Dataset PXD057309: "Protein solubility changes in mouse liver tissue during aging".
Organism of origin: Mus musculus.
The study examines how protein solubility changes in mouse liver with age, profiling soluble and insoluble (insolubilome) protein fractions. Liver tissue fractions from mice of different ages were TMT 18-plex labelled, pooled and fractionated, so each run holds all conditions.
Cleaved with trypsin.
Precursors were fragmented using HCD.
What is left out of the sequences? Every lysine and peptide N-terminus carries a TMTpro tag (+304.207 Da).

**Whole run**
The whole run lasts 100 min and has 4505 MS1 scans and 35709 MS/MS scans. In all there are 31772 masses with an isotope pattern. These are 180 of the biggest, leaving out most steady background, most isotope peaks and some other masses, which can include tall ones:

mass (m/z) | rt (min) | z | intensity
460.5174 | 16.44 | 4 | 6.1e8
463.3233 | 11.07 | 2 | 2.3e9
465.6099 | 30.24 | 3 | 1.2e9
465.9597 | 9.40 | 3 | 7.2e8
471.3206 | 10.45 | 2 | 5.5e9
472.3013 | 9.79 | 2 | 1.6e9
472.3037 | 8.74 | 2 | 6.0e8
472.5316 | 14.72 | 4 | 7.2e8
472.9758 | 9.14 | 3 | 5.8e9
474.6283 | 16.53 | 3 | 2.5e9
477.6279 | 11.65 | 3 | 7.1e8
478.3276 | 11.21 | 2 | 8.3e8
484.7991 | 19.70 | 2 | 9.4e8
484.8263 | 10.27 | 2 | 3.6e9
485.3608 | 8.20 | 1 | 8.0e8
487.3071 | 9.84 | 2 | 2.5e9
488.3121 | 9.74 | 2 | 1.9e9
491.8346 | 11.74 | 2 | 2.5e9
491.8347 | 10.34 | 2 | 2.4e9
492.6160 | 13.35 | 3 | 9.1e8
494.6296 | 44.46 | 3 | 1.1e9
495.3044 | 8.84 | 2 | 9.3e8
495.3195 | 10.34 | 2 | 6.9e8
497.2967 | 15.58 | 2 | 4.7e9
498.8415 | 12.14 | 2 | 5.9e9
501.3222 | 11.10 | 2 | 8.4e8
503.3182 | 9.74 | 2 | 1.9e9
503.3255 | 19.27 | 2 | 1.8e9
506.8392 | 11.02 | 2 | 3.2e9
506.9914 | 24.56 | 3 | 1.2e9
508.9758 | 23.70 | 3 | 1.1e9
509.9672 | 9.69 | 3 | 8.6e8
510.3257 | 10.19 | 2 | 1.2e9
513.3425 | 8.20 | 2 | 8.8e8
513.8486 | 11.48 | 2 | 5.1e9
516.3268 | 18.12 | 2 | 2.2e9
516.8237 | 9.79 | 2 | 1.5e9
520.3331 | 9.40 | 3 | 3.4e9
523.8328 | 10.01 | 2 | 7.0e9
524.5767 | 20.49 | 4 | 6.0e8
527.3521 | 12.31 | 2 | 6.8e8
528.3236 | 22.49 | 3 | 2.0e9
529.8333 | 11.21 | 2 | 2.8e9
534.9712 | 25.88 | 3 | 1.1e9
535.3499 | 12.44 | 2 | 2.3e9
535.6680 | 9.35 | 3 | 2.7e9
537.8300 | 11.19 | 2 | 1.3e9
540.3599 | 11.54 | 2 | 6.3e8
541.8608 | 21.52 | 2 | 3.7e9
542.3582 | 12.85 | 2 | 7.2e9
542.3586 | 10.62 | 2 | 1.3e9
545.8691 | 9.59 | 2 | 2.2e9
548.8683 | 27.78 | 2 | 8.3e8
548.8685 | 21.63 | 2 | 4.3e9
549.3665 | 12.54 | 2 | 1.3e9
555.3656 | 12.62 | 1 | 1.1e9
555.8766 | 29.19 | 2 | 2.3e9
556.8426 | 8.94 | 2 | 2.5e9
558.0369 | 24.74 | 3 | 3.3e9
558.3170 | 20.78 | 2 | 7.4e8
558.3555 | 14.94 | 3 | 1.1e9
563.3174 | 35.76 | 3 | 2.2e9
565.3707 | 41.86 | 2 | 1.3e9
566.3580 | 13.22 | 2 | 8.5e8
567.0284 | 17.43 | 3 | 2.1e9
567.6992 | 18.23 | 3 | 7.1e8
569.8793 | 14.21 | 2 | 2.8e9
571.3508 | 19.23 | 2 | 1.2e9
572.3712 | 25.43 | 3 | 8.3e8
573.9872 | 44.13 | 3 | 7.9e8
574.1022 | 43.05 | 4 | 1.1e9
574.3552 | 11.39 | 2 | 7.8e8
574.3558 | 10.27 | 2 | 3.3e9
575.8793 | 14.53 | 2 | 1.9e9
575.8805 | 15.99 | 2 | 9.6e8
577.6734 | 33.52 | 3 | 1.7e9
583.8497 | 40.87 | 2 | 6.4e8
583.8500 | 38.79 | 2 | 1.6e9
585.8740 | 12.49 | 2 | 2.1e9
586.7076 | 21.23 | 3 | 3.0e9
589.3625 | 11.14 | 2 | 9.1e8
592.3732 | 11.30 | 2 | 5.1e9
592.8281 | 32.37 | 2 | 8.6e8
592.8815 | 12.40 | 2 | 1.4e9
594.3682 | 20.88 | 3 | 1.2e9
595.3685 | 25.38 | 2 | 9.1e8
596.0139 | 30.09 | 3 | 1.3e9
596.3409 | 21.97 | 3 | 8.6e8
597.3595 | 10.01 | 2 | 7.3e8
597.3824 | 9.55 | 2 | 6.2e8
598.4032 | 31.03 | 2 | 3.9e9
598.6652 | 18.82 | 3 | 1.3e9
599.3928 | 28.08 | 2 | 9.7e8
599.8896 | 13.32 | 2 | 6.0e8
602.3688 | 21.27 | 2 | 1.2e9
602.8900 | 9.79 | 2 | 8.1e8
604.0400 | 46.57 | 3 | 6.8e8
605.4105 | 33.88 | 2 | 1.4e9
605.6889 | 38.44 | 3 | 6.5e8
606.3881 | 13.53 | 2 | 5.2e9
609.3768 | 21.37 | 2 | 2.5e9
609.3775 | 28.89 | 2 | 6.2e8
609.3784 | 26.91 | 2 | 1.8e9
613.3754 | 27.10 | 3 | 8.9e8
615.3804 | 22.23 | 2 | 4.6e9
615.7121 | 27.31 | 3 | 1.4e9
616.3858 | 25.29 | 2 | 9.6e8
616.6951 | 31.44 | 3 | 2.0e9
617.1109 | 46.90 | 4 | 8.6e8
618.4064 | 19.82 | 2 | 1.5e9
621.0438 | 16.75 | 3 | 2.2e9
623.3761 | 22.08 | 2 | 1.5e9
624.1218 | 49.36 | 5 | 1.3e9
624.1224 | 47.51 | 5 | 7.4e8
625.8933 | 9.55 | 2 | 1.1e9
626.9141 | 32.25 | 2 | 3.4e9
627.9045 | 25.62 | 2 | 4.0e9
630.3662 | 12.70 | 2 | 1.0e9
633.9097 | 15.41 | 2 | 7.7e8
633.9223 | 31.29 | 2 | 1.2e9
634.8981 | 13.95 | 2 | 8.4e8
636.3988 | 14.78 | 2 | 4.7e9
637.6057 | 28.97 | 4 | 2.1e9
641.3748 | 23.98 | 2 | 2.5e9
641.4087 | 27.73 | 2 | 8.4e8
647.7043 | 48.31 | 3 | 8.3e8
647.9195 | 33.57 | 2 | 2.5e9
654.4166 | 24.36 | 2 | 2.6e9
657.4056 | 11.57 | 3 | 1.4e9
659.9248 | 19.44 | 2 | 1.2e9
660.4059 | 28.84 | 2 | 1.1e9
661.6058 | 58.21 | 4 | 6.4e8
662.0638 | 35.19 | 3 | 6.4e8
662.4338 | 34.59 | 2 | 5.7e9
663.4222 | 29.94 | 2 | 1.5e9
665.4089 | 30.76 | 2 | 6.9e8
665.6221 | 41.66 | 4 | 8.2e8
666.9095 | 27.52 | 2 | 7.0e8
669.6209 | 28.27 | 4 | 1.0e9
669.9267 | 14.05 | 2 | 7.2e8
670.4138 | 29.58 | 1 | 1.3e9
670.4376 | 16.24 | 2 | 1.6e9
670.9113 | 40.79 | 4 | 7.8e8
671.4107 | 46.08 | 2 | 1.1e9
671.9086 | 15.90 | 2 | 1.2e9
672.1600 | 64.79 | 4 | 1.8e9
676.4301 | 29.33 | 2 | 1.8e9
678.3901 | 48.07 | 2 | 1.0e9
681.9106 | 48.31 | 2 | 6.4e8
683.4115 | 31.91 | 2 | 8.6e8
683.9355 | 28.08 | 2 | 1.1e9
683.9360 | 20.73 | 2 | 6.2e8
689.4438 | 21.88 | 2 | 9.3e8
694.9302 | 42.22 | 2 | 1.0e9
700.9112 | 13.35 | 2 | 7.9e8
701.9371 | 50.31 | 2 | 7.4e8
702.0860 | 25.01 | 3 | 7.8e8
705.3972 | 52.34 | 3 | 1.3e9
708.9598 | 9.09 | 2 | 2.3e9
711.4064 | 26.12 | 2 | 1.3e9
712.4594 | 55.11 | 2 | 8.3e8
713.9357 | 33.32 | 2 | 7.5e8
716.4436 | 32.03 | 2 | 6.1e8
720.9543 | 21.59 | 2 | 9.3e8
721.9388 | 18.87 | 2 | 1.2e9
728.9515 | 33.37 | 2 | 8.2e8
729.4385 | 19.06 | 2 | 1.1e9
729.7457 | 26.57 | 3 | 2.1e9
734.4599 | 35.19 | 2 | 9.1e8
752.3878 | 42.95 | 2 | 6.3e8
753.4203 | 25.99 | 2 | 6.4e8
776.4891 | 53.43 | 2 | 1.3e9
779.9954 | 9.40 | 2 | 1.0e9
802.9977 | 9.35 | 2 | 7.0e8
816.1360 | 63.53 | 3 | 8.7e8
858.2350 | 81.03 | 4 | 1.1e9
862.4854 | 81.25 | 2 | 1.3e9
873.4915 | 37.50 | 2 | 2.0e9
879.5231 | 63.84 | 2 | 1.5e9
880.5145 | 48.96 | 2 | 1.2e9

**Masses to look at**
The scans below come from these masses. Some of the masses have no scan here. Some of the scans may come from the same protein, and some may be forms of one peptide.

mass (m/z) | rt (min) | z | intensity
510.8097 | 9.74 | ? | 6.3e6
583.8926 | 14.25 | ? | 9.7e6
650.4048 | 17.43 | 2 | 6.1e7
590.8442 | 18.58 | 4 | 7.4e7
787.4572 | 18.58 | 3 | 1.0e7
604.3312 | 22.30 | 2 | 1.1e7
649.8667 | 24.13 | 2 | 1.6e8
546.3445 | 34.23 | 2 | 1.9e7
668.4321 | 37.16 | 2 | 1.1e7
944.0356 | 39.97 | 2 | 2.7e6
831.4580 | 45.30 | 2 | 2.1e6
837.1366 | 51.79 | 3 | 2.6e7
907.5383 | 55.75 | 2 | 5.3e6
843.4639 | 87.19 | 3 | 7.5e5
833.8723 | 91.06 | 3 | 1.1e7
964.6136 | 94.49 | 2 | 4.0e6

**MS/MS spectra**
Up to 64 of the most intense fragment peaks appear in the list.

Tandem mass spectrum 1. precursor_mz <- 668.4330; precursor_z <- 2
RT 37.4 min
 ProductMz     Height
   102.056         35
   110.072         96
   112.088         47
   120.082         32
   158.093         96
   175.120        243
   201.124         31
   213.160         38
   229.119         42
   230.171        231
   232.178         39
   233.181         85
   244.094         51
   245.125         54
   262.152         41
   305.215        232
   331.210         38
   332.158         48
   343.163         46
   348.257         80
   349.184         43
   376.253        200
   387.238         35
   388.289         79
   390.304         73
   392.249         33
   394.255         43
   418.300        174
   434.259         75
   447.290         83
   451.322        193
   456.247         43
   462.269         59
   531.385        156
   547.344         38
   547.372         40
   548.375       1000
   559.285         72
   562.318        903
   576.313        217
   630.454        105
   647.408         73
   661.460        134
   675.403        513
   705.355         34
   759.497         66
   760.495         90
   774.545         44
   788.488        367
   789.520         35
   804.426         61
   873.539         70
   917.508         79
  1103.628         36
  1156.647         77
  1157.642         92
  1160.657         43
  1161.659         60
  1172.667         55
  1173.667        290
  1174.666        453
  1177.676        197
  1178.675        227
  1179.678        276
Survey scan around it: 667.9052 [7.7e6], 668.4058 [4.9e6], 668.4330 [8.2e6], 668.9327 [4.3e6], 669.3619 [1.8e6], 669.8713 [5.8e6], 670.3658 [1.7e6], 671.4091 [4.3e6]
Interpreted peaks: 451.322 y1; 548.375 y2; 661.460 y3; 774.545 y4; 376.253 b1; 447.290 b2; 562.318 b3; 675.403 b4; 788.488 b5; 348.257 a1; 647.408 a4; 760.495 a5; 201.124 int(DI-CO); 229.119 int(DI); 305.215 cleaved tag
Proposed peptides:
1) AADILPK, confident, 99%
From: Heat shock protein 75 kDa, mitochondrial (Trap1, Q9CQN1)
Further peaks fit a co-eluting peptide: LIVENLSSR (2+, m/z 667.90): 175.120 y1; 262.152 y2; 349.184 y3; 462.269 y4; 531.385 b2; 576.313 y5; 630.454 b3; 705.355 y6; 759.497 b4; 804.426 y7; 873.539 b5; 917.508 y8

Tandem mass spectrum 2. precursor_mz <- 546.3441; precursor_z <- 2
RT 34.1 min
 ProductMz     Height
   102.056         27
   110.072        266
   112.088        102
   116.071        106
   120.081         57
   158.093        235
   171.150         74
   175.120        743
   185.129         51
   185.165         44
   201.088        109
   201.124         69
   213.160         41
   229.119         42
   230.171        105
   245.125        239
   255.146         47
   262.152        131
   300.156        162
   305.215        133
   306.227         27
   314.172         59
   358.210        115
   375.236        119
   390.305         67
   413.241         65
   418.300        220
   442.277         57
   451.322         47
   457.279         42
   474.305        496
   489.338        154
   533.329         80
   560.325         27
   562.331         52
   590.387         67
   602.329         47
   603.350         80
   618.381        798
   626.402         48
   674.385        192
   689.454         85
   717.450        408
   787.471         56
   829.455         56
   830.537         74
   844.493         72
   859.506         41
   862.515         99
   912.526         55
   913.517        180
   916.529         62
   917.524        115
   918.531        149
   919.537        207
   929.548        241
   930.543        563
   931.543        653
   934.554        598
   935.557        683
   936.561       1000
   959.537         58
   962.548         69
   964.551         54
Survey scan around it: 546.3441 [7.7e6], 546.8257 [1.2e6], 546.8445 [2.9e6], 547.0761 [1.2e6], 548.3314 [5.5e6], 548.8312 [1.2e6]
Interpreted peaks: 175.120 y1; 262.152 y2; 375.236 y3; 474.305 y4; 603.350 y5; 674.385 y6; 418.300 b1; 489.338 b2; 618.381 b3; 717.450 b4; 830.537 b5; 158.093 y1-NH3; 245.125 y2-NH3; 358.210 y3-NH3; 457.279 y4-NH3; 390.305 a1; 590.387 a3; 689.454 a4; 300.156 int(AEV); 413.241 int(AEVL); 102.056 imm. E; 112.088 imm. R-NH3; 305.215 cleaved tag
Proposed peptides:
1) LAEVLSR, confident, 99%
From: FAST kinase domain-containing protein 2, mitochondrial (Fastkd2, Q922E6)

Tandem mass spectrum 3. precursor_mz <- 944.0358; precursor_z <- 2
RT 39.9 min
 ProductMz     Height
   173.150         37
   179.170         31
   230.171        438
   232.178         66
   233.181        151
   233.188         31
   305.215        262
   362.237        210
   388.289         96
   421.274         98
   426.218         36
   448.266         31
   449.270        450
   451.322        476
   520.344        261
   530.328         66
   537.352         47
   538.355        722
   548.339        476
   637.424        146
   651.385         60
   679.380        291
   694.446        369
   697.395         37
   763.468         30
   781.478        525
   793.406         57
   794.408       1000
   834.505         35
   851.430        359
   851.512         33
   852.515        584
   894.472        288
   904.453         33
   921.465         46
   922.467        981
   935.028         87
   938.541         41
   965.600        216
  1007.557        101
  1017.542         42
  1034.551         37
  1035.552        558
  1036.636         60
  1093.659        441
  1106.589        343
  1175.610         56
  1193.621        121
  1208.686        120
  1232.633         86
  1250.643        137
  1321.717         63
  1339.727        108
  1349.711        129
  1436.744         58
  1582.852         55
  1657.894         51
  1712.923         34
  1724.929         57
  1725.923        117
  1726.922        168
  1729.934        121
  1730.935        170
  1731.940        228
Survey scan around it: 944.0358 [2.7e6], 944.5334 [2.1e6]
Interpreted peaks: 451.322 y1; 538.355 y2; 637.424 y3; 694.446 y4; 781.478 y5; 852.515 y6; 965.600 y7; 1036.636 y8; 1093.659 y9; 1208.686 y10; 1339.727 y11; 362.237 b1; 449.270 b2; 548.339 b3; 679.380 b4; 794.408 b5; 851.430 b6; 922.467 b7; 1035.552 b8; 1106.589 b9; 1193.621 b10; 1250.643 b11; 1349.711 b12; 1436.744 b13; 763.468 y5-H2O; 834.505 y6-H2O; 1321.717 y11-H2O; 530.328 b3-H2O; 904.453 b7-H2O; 1017.542 b8-H2O; 1175.610 b10-H2O; 1232.633 b11-H2O; 421.274 a2; 520.344 a3; 651.385 a4; 894.472 a7; 1007.557 a8; 935.028 prec-H2O(2+); 305.215 cleaved tag
Proposed peptides:
1) GSVMDGAIASGVSK, confident, 99%
From: WD repeat-containing protein 20 (Wdr20, Q3UWE6)

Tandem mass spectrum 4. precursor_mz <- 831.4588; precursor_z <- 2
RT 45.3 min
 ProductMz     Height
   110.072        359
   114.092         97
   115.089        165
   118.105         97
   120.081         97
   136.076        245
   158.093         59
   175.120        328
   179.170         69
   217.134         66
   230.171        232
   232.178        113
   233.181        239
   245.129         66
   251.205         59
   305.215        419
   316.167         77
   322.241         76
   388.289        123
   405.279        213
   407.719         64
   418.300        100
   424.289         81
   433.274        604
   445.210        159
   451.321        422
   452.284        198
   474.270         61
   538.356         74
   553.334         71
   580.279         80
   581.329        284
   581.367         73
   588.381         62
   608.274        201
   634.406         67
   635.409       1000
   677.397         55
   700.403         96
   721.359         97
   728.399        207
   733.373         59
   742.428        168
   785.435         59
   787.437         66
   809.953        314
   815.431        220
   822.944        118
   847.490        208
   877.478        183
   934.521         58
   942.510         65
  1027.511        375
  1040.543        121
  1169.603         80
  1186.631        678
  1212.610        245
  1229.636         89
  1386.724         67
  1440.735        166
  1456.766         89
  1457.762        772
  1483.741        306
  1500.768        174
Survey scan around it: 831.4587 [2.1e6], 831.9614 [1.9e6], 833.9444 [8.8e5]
Interpreted peaks: 451.321 y1; 538.356 y2; 635.409 y3; 847.490 y5; 934.521 y6; 452.284 b1; 581.329 b2; 728.399 b3; 815.431 b4; 1027.511 b6; 424.289 a1; 553.334 a2; 700.403 a3; 787.437 a4; 822.944 prec-NH3(2+); 120.081 imm. F; 305.215 cleaved tag
Proposed peptides:
1) FEFSPDPSK, confident, 99%
From: Cytochrome P450 4B1 (Cyp4b1, Q64462)

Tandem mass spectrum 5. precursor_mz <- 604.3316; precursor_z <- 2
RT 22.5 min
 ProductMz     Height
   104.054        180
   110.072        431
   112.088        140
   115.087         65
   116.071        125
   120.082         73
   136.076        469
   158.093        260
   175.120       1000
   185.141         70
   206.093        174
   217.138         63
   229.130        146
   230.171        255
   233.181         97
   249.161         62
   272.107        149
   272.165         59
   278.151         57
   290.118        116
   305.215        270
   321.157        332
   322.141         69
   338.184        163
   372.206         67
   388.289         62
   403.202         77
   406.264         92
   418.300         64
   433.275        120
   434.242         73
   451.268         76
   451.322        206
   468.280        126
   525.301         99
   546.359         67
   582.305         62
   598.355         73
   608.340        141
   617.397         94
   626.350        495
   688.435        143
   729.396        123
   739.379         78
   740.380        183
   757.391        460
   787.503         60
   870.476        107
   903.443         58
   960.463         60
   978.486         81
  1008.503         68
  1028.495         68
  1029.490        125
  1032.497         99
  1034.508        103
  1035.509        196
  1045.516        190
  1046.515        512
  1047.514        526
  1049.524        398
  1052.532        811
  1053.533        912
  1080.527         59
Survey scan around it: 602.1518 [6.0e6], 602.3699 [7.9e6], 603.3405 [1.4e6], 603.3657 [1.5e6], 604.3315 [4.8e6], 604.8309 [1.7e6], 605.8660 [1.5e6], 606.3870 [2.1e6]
Interpreted peaks: 175.120 y1; 338.184 y2; 451.268 y3; 582.305 y4; 740.380 y6; 468.280 b1; 525.301 b2; 626.350 b3; 757.391 b4; 870.476 b5; 158.093 y1-NH3; 321.157 y2-NH3; 434.242 y3-NH3; 608.340 b3-H2O; 739.379 b4-H2O; 598.355 a3; 729.396 a4; 272.107 int(GTM-H2O); 290.118 int(GTM); 403.202 int(GTMI); 104.054 imm. M; 112.088 imm. R-NH3; 136.076 imm. Y; 305.215 cleaved tag
Proposed peptides:
1) YGTMIYR, confident, 99%
From: Glutathione S-transferase P 2 (Gstp2, P46425)

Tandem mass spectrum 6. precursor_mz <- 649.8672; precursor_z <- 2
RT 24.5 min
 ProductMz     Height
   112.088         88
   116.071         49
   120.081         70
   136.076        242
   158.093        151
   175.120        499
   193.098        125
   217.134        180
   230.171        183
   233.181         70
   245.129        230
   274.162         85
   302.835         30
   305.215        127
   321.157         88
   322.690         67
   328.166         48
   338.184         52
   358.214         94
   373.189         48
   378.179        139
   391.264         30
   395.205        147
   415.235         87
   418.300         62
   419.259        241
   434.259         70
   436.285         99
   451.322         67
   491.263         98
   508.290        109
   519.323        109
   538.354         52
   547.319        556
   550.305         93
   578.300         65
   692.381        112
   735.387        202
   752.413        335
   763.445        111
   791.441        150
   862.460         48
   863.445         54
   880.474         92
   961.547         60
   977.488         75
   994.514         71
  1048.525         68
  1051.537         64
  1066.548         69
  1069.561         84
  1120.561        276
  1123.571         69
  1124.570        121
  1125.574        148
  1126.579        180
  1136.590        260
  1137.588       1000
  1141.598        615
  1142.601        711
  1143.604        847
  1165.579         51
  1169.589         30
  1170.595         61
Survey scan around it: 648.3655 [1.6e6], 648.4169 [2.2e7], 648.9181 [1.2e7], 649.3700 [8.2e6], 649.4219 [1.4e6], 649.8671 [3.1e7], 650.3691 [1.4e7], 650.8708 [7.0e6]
Interpreted peaks: 175.120 y1; 338.184 y2; 395.205 y3; 508.290 y4; 752.413 y6; 880.474 y7; 419.259 b1; 547.319 b2; 791.441 b4; 961.547 b6; 158.093 y1-NH3; 321.157 y2-NH3; 378.179 y3-NH3; 491.263 y4-NH3; 735.387 y6-NH3; 863.445 y7-NH3; 391.264 a1; 519.323 a2; 763.445 a4; 358.214 int(PFL); 373.189 int(QPF); 415.235 int(PFLG); 578.300 int(PFLGY); 112.088 imm. R-NH3; 120.081 imm. F; 136.076 imm. Y; 305.215 cleaved tag
Proposed peptides:
1) NQPFLGYR, confident, 99%
From: Long-chain fatty acid transport protein 5 (Slc27a5, Q4LDG0)

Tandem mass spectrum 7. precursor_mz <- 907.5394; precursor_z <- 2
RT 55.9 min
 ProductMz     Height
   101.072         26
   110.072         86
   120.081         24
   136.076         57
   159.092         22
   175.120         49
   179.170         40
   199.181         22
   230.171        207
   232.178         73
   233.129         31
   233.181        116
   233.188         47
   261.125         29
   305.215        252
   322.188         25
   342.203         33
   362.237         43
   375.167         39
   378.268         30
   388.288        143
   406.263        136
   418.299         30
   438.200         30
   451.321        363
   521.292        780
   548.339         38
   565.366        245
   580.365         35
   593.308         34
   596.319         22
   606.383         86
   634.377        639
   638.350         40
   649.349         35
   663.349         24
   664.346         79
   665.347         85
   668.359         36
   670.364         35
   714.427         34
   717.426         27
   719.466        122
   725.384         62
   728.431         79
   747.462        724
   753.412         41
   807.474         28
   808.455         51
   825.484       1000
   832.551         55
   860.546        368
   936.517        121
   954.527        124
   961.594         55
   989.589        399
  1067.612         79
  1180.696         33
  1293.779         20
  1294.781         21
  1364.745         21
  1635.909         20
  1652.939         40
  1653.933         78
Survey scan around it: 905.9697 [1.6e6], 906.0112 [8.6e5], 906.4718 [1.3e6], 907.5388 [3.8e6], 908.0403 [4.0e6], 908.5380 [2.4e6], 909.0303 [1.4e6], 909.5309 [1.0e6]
Interpreted peaks: 451.321 y1; 565.366 y2; 728.431 y3; 825.484 y4; 954.527 y5; 1067.612 y6; 1180.696 y7; 1293.779 y8; 406.263 b1; 521.292 b2; 634.377 b3; 747.462 b4; 860.546 b5; 989.589 b6; 548.339 y2-NH3; 807.474 y4-H2O; 808.455 y4-NH3; 936.517 y5-H2O; 378.268 a1; 606.383 a3; 719.466 a4; 832.551 a5; 961.594 a6; 233.129 int(PY-CO); 261.125 int(PY); 342.203 int(DLL); 375.167 int(PYN); 136.076 imm. Y; 305.215 cleaved tag; 1294.781 y8 iso1
Proposed peptides:
1) TDLLLEPYNK, confident, 99%
From: Myosin-9 (Myh9, Q8VDD5)

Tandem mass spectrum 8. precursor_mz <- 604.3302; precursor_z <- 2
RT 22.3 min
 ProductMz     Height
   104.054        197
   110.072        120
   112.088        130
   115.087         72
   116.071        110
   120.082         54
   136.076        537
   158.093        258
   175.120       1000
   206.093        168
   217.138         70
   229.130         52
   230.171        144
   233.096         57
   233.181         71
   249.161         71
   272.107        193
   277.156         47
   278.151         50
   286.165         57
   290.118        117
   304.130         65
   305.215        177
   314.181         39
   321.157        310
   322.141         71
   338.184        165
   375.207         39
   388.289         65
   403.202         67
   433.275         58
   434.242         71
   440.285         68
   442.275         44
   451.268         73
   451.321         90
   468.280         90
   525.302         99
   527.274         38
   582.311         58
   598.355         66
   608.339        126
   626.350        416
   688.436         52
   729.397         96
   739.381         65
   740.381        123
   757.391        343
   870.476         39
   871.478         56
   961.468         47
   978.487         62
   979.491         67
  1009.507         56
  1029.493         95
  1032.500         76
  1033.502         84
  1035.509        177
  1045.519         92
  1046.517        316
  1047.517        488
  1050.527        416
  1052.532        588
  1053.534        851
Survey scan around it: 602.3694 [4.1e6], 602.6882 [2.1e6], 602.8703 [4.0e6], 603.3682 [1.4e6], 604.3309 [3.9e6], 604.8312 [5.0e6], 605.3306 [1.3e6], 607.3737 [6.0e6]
The same precursor as scan 5 and at about the same time. Recurring here: scan 5's b3, b4, b5, y1, y2, y3, y4 and y6.
Interpreted peaks: 175.120 y1; 338.184 y2; 451.268 y3; 582.311 y4; 740.381 y6; 468.280 b1; 525.302 b2; 626.350 b3; 757.391 b4; 870.476 b5; 158.093 y1-NH3; 321.157 y2-NH3; 434.242 y3-NH3; 608.339 b3-H2O; 739.381 b4-H2O; 440.285 a1; 598.355 a3; 729.397 a4; 233.096 int(TM); 249.161 int(IY-CO); 272.107 int(GTM-H2O); 277.156 int(IY); 290.118 int(GTM); 403.202 int(GTMI); 104.054 imm. M; 112.088 imm. R-NH3; 136.076 imm. Y; 305.215 cleaved tag
Proposed peptides:
1) YGTMIYR, confident, 99%
From: Glutathione S-transferase P 2 (Gstp2, P46425)

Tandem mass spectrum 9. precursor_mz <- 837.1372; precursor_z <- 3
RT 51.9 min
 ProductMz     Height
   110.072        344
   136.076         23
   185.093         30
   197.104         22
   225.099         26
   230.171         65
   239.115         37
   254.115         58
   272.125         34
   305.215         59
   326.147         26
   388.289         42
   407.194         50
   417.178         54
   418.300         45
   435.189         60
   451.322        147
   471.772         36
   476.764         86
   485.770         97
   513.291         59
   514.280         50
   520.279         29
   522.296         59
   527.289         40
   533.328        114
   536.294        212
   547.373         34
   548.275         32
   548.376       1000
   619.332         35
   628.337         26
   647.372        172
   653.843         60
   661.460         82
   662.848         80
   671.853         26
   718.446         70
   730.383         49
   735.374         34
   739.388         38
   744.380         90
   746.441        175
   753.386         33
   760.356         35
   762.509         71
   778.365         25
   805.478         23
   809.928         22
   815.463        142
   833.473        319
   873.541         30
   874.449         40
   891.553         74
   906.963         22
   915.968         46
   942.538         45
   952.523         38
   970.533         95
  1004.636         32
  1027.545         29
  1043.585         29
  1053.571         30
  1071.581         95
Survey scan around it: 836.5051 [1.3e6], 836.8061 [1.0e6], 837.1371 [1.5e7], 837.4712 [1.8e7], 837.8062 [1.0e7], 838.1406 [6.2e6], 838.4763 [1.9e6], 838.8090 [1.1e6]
Interpreted peaks: 451.322 y1; 548.376 y2; 661.460 y3; 762.509 y4; 891.553 y5; 1004.636 y6; 418.300 b1; 533.328 b2; 647.372 b3; 746.441 b4; 833.473 b5; 970.533 b6; 485.770 b6(2+); 1071.581 b7; 536.294 b7(2+); 628.337 b9(2+); 671.853 b10(2+); 753.386 b11(2+); 809.928 b12(2+); 874.449 b13(2+); 873.541 y5-H2O; 815.463 b5-H2O; 952.523 b6-H2O; 476.764 b6-H2O(2+); 1053.571 b7-H2O; 527.289 b7-H2O(2+); 619.332 b9-H2O(2+); 662.848 b10-H2O(2+); 744.380 b11-H2O(2+); 915.968 b14-H2O(2+); 718.446 a4; 805.478 a5; 942.538 a6; 1043.585 a7; 185.093 int(PS); 197.104 int(SH-CO); 225.099 int(SH); 239.115 int(HT); 254.115 int(PSS-H2O); 272.125 int(PSS); 326.147 int(SHT); 435.189 int(PSSY); 548.275 int(PSSYI); 110.072 imm. H; 136.076 imm. Y; 305.215 cleaved tag
Proposed peptides:
1) LDNVSHTPSSYIETLPK, confident, 99%
From: Nucleosome assembly protein 1-like 4 (Nap1l4, Q78ZA7)

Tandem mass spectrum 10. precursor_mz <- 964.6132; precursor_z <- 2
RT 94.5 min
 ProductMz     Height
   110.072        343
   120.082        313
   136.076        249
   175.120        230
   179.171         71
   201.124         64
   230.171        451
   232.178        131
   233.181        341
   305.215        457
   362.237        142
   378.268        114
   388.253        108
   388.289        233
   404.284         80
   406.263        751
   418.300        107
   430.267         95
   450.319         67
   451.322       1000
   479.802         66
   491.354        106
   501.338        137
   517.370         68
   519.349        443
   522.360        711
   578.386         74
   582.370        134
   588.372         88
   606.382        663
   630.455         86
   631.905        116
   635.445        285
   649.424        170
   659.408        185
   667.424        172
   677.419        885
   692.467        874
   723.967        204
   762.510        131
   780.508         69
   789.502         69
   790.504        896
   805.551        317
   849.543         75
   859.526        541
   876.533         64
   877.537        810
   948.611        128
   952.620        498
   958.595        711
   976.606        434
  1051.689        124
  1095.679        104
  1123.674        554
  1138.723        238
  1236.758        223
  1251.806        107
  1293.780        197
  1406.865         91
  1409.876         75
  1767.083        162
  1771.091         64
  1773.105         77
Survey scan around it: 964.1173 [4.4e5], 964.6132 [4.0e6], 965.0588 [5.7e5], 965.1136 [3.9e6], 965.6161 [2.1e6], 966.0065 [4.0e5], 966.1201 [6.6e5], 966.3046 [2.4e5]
Interpreted peaks: 451.322 y1; 522.360 y2; 635.445 y3; 692.467 y4; 805.551 y5; 952.620 y6; 1051.689 y7; 1138.723 y8; 1251.806 y9; 1409.876 y11; 406.263 b1; 519.349 b2; 606.382 b3; 677.419 b4; 790.504 b5; 877.537 b6; 976.606 b7; 1123.674 b8; 1236.758 b9; 1293.780 b10; 1406.865 b11; 501.338 b2-H2O; 588.372 b3-H2O; 659.408 b4-H2O; 859.526 b6-H2O; 958.595 b7-H2O; 378.268 a1; 491.354 a2; 578.386 a3; 649.424 a4; 762.510 a5; 849.543 a6; 948.611 a7; 1095.679 a8; 201.124 int(IS); 120.082 imm. F; 305.215 cleaved tag
Proposed peptides:
1) TISALSVFLGLAK, confident, 99%
From: Long-chain fatty acid transport protein 5 (Slc27a5, Q4LDG0)

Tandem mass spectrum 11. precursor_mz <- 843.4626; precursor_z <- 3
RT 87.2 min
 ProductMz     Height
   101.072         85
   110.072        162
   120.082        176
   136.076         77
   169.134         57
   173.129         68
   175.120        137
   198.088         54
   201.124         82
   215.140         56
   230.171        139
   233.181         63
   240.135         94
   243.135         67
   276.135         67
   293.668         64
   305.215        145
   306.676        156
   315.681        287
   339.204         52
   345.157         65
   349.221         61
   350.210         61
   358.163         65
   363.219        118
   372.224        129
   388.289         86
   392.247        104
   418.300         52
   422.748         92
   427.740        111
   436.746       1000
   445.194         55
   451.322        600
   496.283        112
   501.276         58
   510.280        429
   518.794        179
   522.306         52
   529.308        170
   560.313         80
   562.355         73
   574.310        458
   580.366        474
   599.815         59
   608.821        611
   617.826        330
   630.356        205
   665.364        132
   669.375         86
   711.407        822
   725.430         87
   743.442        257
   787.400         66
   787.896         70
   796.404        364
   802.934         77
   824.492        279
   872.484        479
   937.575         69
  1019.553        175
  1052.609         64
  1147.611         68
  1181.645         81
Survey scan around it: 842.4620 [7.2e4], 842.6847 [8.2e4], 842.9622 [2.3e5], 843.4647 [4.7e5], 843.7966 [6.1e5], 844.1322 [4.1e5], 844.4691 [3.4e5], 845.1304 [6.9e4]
Interpreted peaks: 451.322 y1; 580.366 y2; 711.407 y3; 824.492 y4; 937.575 y5; 1052.609 y6; 1181.645 y7; 392.247 b1; 529.308 b2; 630.356 b3; 315.681 b3(2+); 743.442 b4; 372.224 b4(2+); 872.484 b5; 436.746 b5(2+); 1019.553 b6; 510.280 b6(2+); 1147.611 b7; 574.310 b7(2+); 617.826 b8(2+); 796.404 b11(2+); 562.355 y2-H2O; 306.676 b3-H2O(2+); 725.430 b4-H2O; 363.219 b4-H2O(2+); 427.740 b5-H2O(2+); 501.276 b6-H2O(2+); 608.821 b8-H2O(2+); 665.364 b9-H2O(2+); 787.400 b11-H2O(2+); 787.896 b11-NH3(2+); 173.129 int(SL-CO); 201.124 int(SL); 215.140 int(TL); 243.135 int(LE); 276.135 int(FQ); 358.163 int(LED); 445.194 int(SLED); 101.072 imm. Q; 110.072 imm. H; 120.082 imm. F; 305.215 cleaved tag
Proposed peptides:
1) SHTLEFQSLEDLIMEK, confident, 99%
From: LRAT domain containing 1 (Lratd2, D3YXJ5)

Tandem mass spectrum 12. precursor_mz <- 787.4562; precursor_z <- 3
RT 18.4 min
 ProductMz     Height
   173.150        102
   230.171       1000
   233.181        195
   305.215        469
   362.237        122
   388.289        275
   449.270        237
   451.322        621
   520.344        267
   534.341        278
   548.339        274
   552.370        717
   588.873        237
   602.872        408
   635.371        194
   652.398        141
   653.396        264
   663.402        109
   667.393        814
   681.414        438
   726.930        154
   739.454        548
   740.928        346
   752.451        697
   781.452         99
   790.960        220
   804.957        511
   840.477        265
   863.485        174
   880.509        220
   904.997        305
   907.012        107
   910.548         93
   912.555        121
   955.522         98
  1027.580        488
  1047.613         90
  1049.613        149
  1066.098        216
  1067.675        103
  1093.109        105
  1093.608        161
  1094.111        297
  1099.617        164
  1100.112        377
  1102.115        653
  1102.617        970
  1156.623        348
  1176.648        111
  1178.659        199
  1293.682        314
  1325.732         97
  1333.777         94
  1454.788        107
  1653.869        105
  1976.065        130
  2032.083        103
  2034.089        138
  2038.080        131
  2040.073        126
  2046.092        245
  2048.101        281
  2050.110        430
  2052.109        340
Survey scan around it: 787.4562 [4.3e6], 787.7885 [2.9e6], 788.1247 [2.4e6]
Interpreted peaks: 451.322 y1; 552.370 y2; 681.414 y3; 752.451 y4; 880.509 y5; 1027.580 y6; 1156.623 y7; 1293.682 y8; 907.012 y10(2+); 362.237 b1; 449.270 b2; 548.339 b3; 635.371 b4; 1067.675 b5; 534.341 b5(2+); 602.872 b6(2+); 1333.777 b7; 667.393 b7(2+); 740.928 b8(2+); 804.957 b9(2+); 840.477 b10(2+); 904.997 b11(2+); 955.522 b12(2+); 663.402 y3-H2O; 520.344 a3; 781.452 prec-H2O(3+); 305.215 cleaved tag
Proposed peptides:
1) GSVSKHEFQAETK, confident, 99%
From: Heat shock protein 75 kDa, mitochondrial (Trap1, Q9CQN1)

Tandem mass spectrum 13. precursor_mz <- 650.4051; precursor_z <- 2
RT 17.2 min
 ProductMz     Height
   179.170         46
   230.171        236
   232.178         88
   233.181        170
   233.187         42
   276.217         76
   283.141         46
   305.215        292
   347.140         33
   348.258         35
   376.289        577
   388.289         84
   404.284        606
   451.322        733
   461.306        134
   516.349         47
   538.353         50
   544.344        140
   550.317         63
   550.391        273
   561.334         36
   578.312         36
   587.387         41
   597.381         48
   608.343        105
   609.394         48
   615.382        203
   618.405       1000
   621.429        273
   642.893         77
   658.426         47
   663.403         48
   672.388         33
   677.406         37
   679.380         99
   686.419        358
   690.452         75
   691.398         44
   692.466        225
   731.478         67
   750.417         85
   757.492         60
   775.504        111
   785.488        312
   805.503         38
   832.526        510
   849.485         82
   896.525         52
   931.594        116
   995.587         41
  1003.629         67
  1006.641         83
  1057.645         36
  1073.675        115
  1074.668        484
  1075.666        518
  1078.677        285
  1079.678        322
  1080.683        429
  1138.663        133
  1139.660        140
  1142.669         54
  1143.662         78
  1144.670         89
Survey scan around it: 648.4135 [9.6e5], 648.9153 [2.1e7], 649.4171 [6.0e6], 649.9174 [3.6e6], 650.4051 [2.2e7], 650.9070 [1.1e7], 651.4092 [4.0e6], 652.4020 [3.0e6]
Interpreted peaks: 451.322 y1; 550.391 y2; 621.429 y3; 692.466 y4; 896.525 y6; 404.284 b1; 461.306 b2; 608.343 b3; 679.380 b4; 750.417 b5; 849.485 b6; 775.504 y5-CH4SO; 832.526 y6-CH4SO; 544.344 b3-CH4SO; 615.382 b4-CH4SO; 686.419 b5-CH4SO; 785.488 b6-CH4SO; 376.289 a1; 618.405 prec-CH4SO(2+); 347.140 int(GM(ox)AA); 305.215 cleaved tag
Proposed peptides:
1) VGM(ox)AAVK, confident, 99%
From: Long-chain fatty acid transport protein 5 (Slc27a5, Q4LDG0)

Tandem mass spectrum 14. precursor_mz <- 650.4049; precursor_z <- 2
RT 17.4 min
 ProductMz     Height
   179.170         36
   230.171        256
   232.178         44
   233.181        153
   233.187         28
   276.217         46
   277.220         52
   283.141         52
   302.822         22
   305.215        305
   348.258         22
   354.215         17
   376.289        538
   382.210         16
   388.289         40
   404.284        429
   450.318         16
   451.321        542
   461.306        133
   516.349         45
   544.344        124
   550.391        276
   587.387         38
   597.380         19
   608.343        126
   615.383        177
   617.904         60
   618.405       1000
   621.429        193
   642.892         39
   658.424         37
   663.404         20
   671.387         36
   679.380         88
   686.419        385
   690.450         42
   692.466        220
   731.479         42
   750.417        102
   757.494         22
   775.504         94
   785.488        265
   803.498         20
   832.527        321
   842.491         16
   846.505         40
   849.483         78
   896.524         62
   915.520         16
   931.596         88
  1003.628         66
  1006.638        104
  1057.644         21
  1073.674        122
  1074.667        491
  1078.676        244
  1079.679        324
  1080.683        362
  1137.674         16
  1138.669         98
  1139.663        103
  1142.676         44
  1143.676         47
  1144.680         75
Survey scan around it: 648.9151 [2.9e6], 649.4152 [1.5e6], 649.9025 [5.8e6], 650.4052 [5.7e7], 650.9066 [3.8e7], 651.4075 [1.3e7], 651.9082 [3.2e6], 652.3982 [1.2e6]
Same precursor as scan 13 and at about the same time. Recurring here: that scan's b4, b5, b6, y1, y2, y3, y4 and y6.
Interpreted peaks: 451.321 y1; 550.391 y2; 621.429 y3; 692.466 y4; 896.524 y6; 404.284 b1; 461.306 b2; 608.343 b3; 679.380 b4; 750.417 b5; 849.483 b6; 775.504 y5-CH4SO; 832.527 y6-CH4SO; 544.344 b3-CH4SO; 615.383 b4-CH4SO; 686.419 b5-CH4SO; 785.488 b6-CH4SO; 376.289 a1; 618.405 prec-CH4SO(2+); 305.215 cleaved tag
Proposed peptides:
1) VGM(ox)AAVK, confident, 99%
From: Long-chain fatty acid transport protein 5 (Slc27a5, Q4LDG0)

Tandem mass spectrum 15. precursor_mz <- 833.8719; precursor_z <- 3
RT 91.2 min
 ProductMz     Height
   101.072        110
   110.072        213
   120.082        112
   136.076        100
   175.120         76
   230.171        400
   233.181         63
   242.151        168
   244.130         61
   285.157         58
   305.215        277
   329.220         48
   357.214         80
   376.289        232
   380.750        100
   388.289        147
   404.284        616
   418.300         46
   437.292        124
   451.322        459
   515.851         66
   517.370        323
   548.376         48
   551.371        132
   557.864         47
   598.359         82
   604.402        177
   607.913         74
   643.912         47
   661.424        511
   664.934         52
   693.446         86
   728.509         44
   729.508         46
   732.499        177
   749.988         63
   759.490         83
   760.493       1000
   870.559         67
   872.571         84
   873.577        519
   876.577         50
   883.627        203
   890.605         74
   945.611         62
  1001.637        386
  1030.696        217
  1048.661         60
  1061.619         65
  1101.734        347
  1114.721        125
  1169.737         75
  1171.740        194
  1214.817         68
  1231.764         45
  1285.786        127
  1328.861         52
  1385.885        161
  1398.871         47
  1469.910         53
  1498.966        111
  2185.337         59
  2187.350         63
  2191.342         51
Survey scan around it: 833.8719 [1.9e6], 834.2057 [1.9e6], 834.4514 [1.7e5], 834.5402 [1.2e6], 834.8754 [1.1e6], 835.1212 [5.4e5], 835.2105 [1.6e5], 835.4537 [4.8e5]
Interpreted peaks: 451.322 y1; 883.627 y2; 1030.696 y3; 515.851 y3(2+); 1101.734 y4; 551.371 y4(2+); 1214.817 y5; 607.913 y5(2+); 1328.861 y6; 664.934 y6(2+); 1385.885 y7; 693.446 y7(2+); 1498.966 y8; 749.988 y8(2+); 870.559 y10(2+); 1048.661 y14(2+); 404.284 b1; 517.370 b2; 604.402 b3; 661.424 b4; 760.493 b5; 873.577 b6; 1001.637 b7; 1114.721 b8; 1171.740 b9; 1285.786 b10; 1398.871 b11; 1469.910 b12; 376.289 a1; 732.499 a5; 242.151 int(LQ); 244.130 int(SGV); 285.157 int(LGN); 357.214 int(ISGV); 101.072 imm. Q; 120.082 imm. F; 305.215 cleaved tag
Proposed peptides:
1) VISGVLQLGNIAFKK, confident, 99%
From: Myosin-9 (Myh9, Q8VDD5)

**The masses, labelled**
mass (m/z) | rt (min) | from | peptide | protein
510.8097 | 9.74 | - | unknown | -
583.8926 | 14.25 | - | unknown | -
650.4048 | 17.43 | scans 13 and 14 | VGM(ox)AAVK | Slc27a5
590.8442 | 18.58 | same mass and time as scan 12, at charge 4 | GSVSKHEFQAETK | Trap1
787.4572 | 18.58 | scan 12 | GSVSKHEFQAETK | Trap1
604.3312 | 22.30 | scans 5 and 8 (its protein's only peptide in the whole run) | YGTMIYR | Gstp2 (rests on one peptide)
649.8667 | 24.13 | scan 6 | NQPFLGYR | Slc27a5
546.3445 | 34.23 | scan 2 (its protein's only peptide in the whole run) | LAEVLSR | Fastkd2 (rests on one peptide)
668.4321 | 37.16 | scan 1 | AADILPK | Trap1
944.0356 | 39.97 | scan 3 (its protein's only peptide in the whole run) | GSVMDGAIASGVSK | Wdr20 (rests on one peptide)
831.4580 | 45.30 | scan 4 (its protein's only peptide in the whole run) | FEFSPDPSK | Cyp4b1 (rests on one peptide)
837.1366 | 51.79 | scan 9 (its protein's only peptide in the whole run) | LDNVSHTPSSYIETLPK | Nap1l4 (rests on one peptide)
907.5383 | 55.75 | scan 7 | TDLLLEPYNK | Myh9
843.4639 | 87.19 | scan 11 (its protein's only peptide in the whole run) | SHTLEFQSLEDLIMEK | Lratd2 (rests on one peptide)
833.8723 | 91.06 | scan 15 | VISGVLQLGNIAFKK | Myh9
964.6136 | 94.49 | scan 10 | TISALSVFLGLAK | Slc27a5

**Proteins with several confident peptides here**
- Scans 1 and 12: 2 peptides of Heat shock protein 75 kDa, mitochondrial (Trap1, Q9CQN1). These scans cover residues 85-97 and 378-384 of its 706 residues.
- Scans 6, 10, 13 and 14: 3 peptides of Long-chain fatty acid transport protein 5 (Slc27a5, Q4LDG0). These scans cover residues 183-195, 501-508 and 593-599 of its 689 residues.
- Scans 7 and 15: 2 peptides of Myosin-9 (Myh9, Q8VDD5). These scans cover residues 290-299 and 342-356 of its 1960 residues.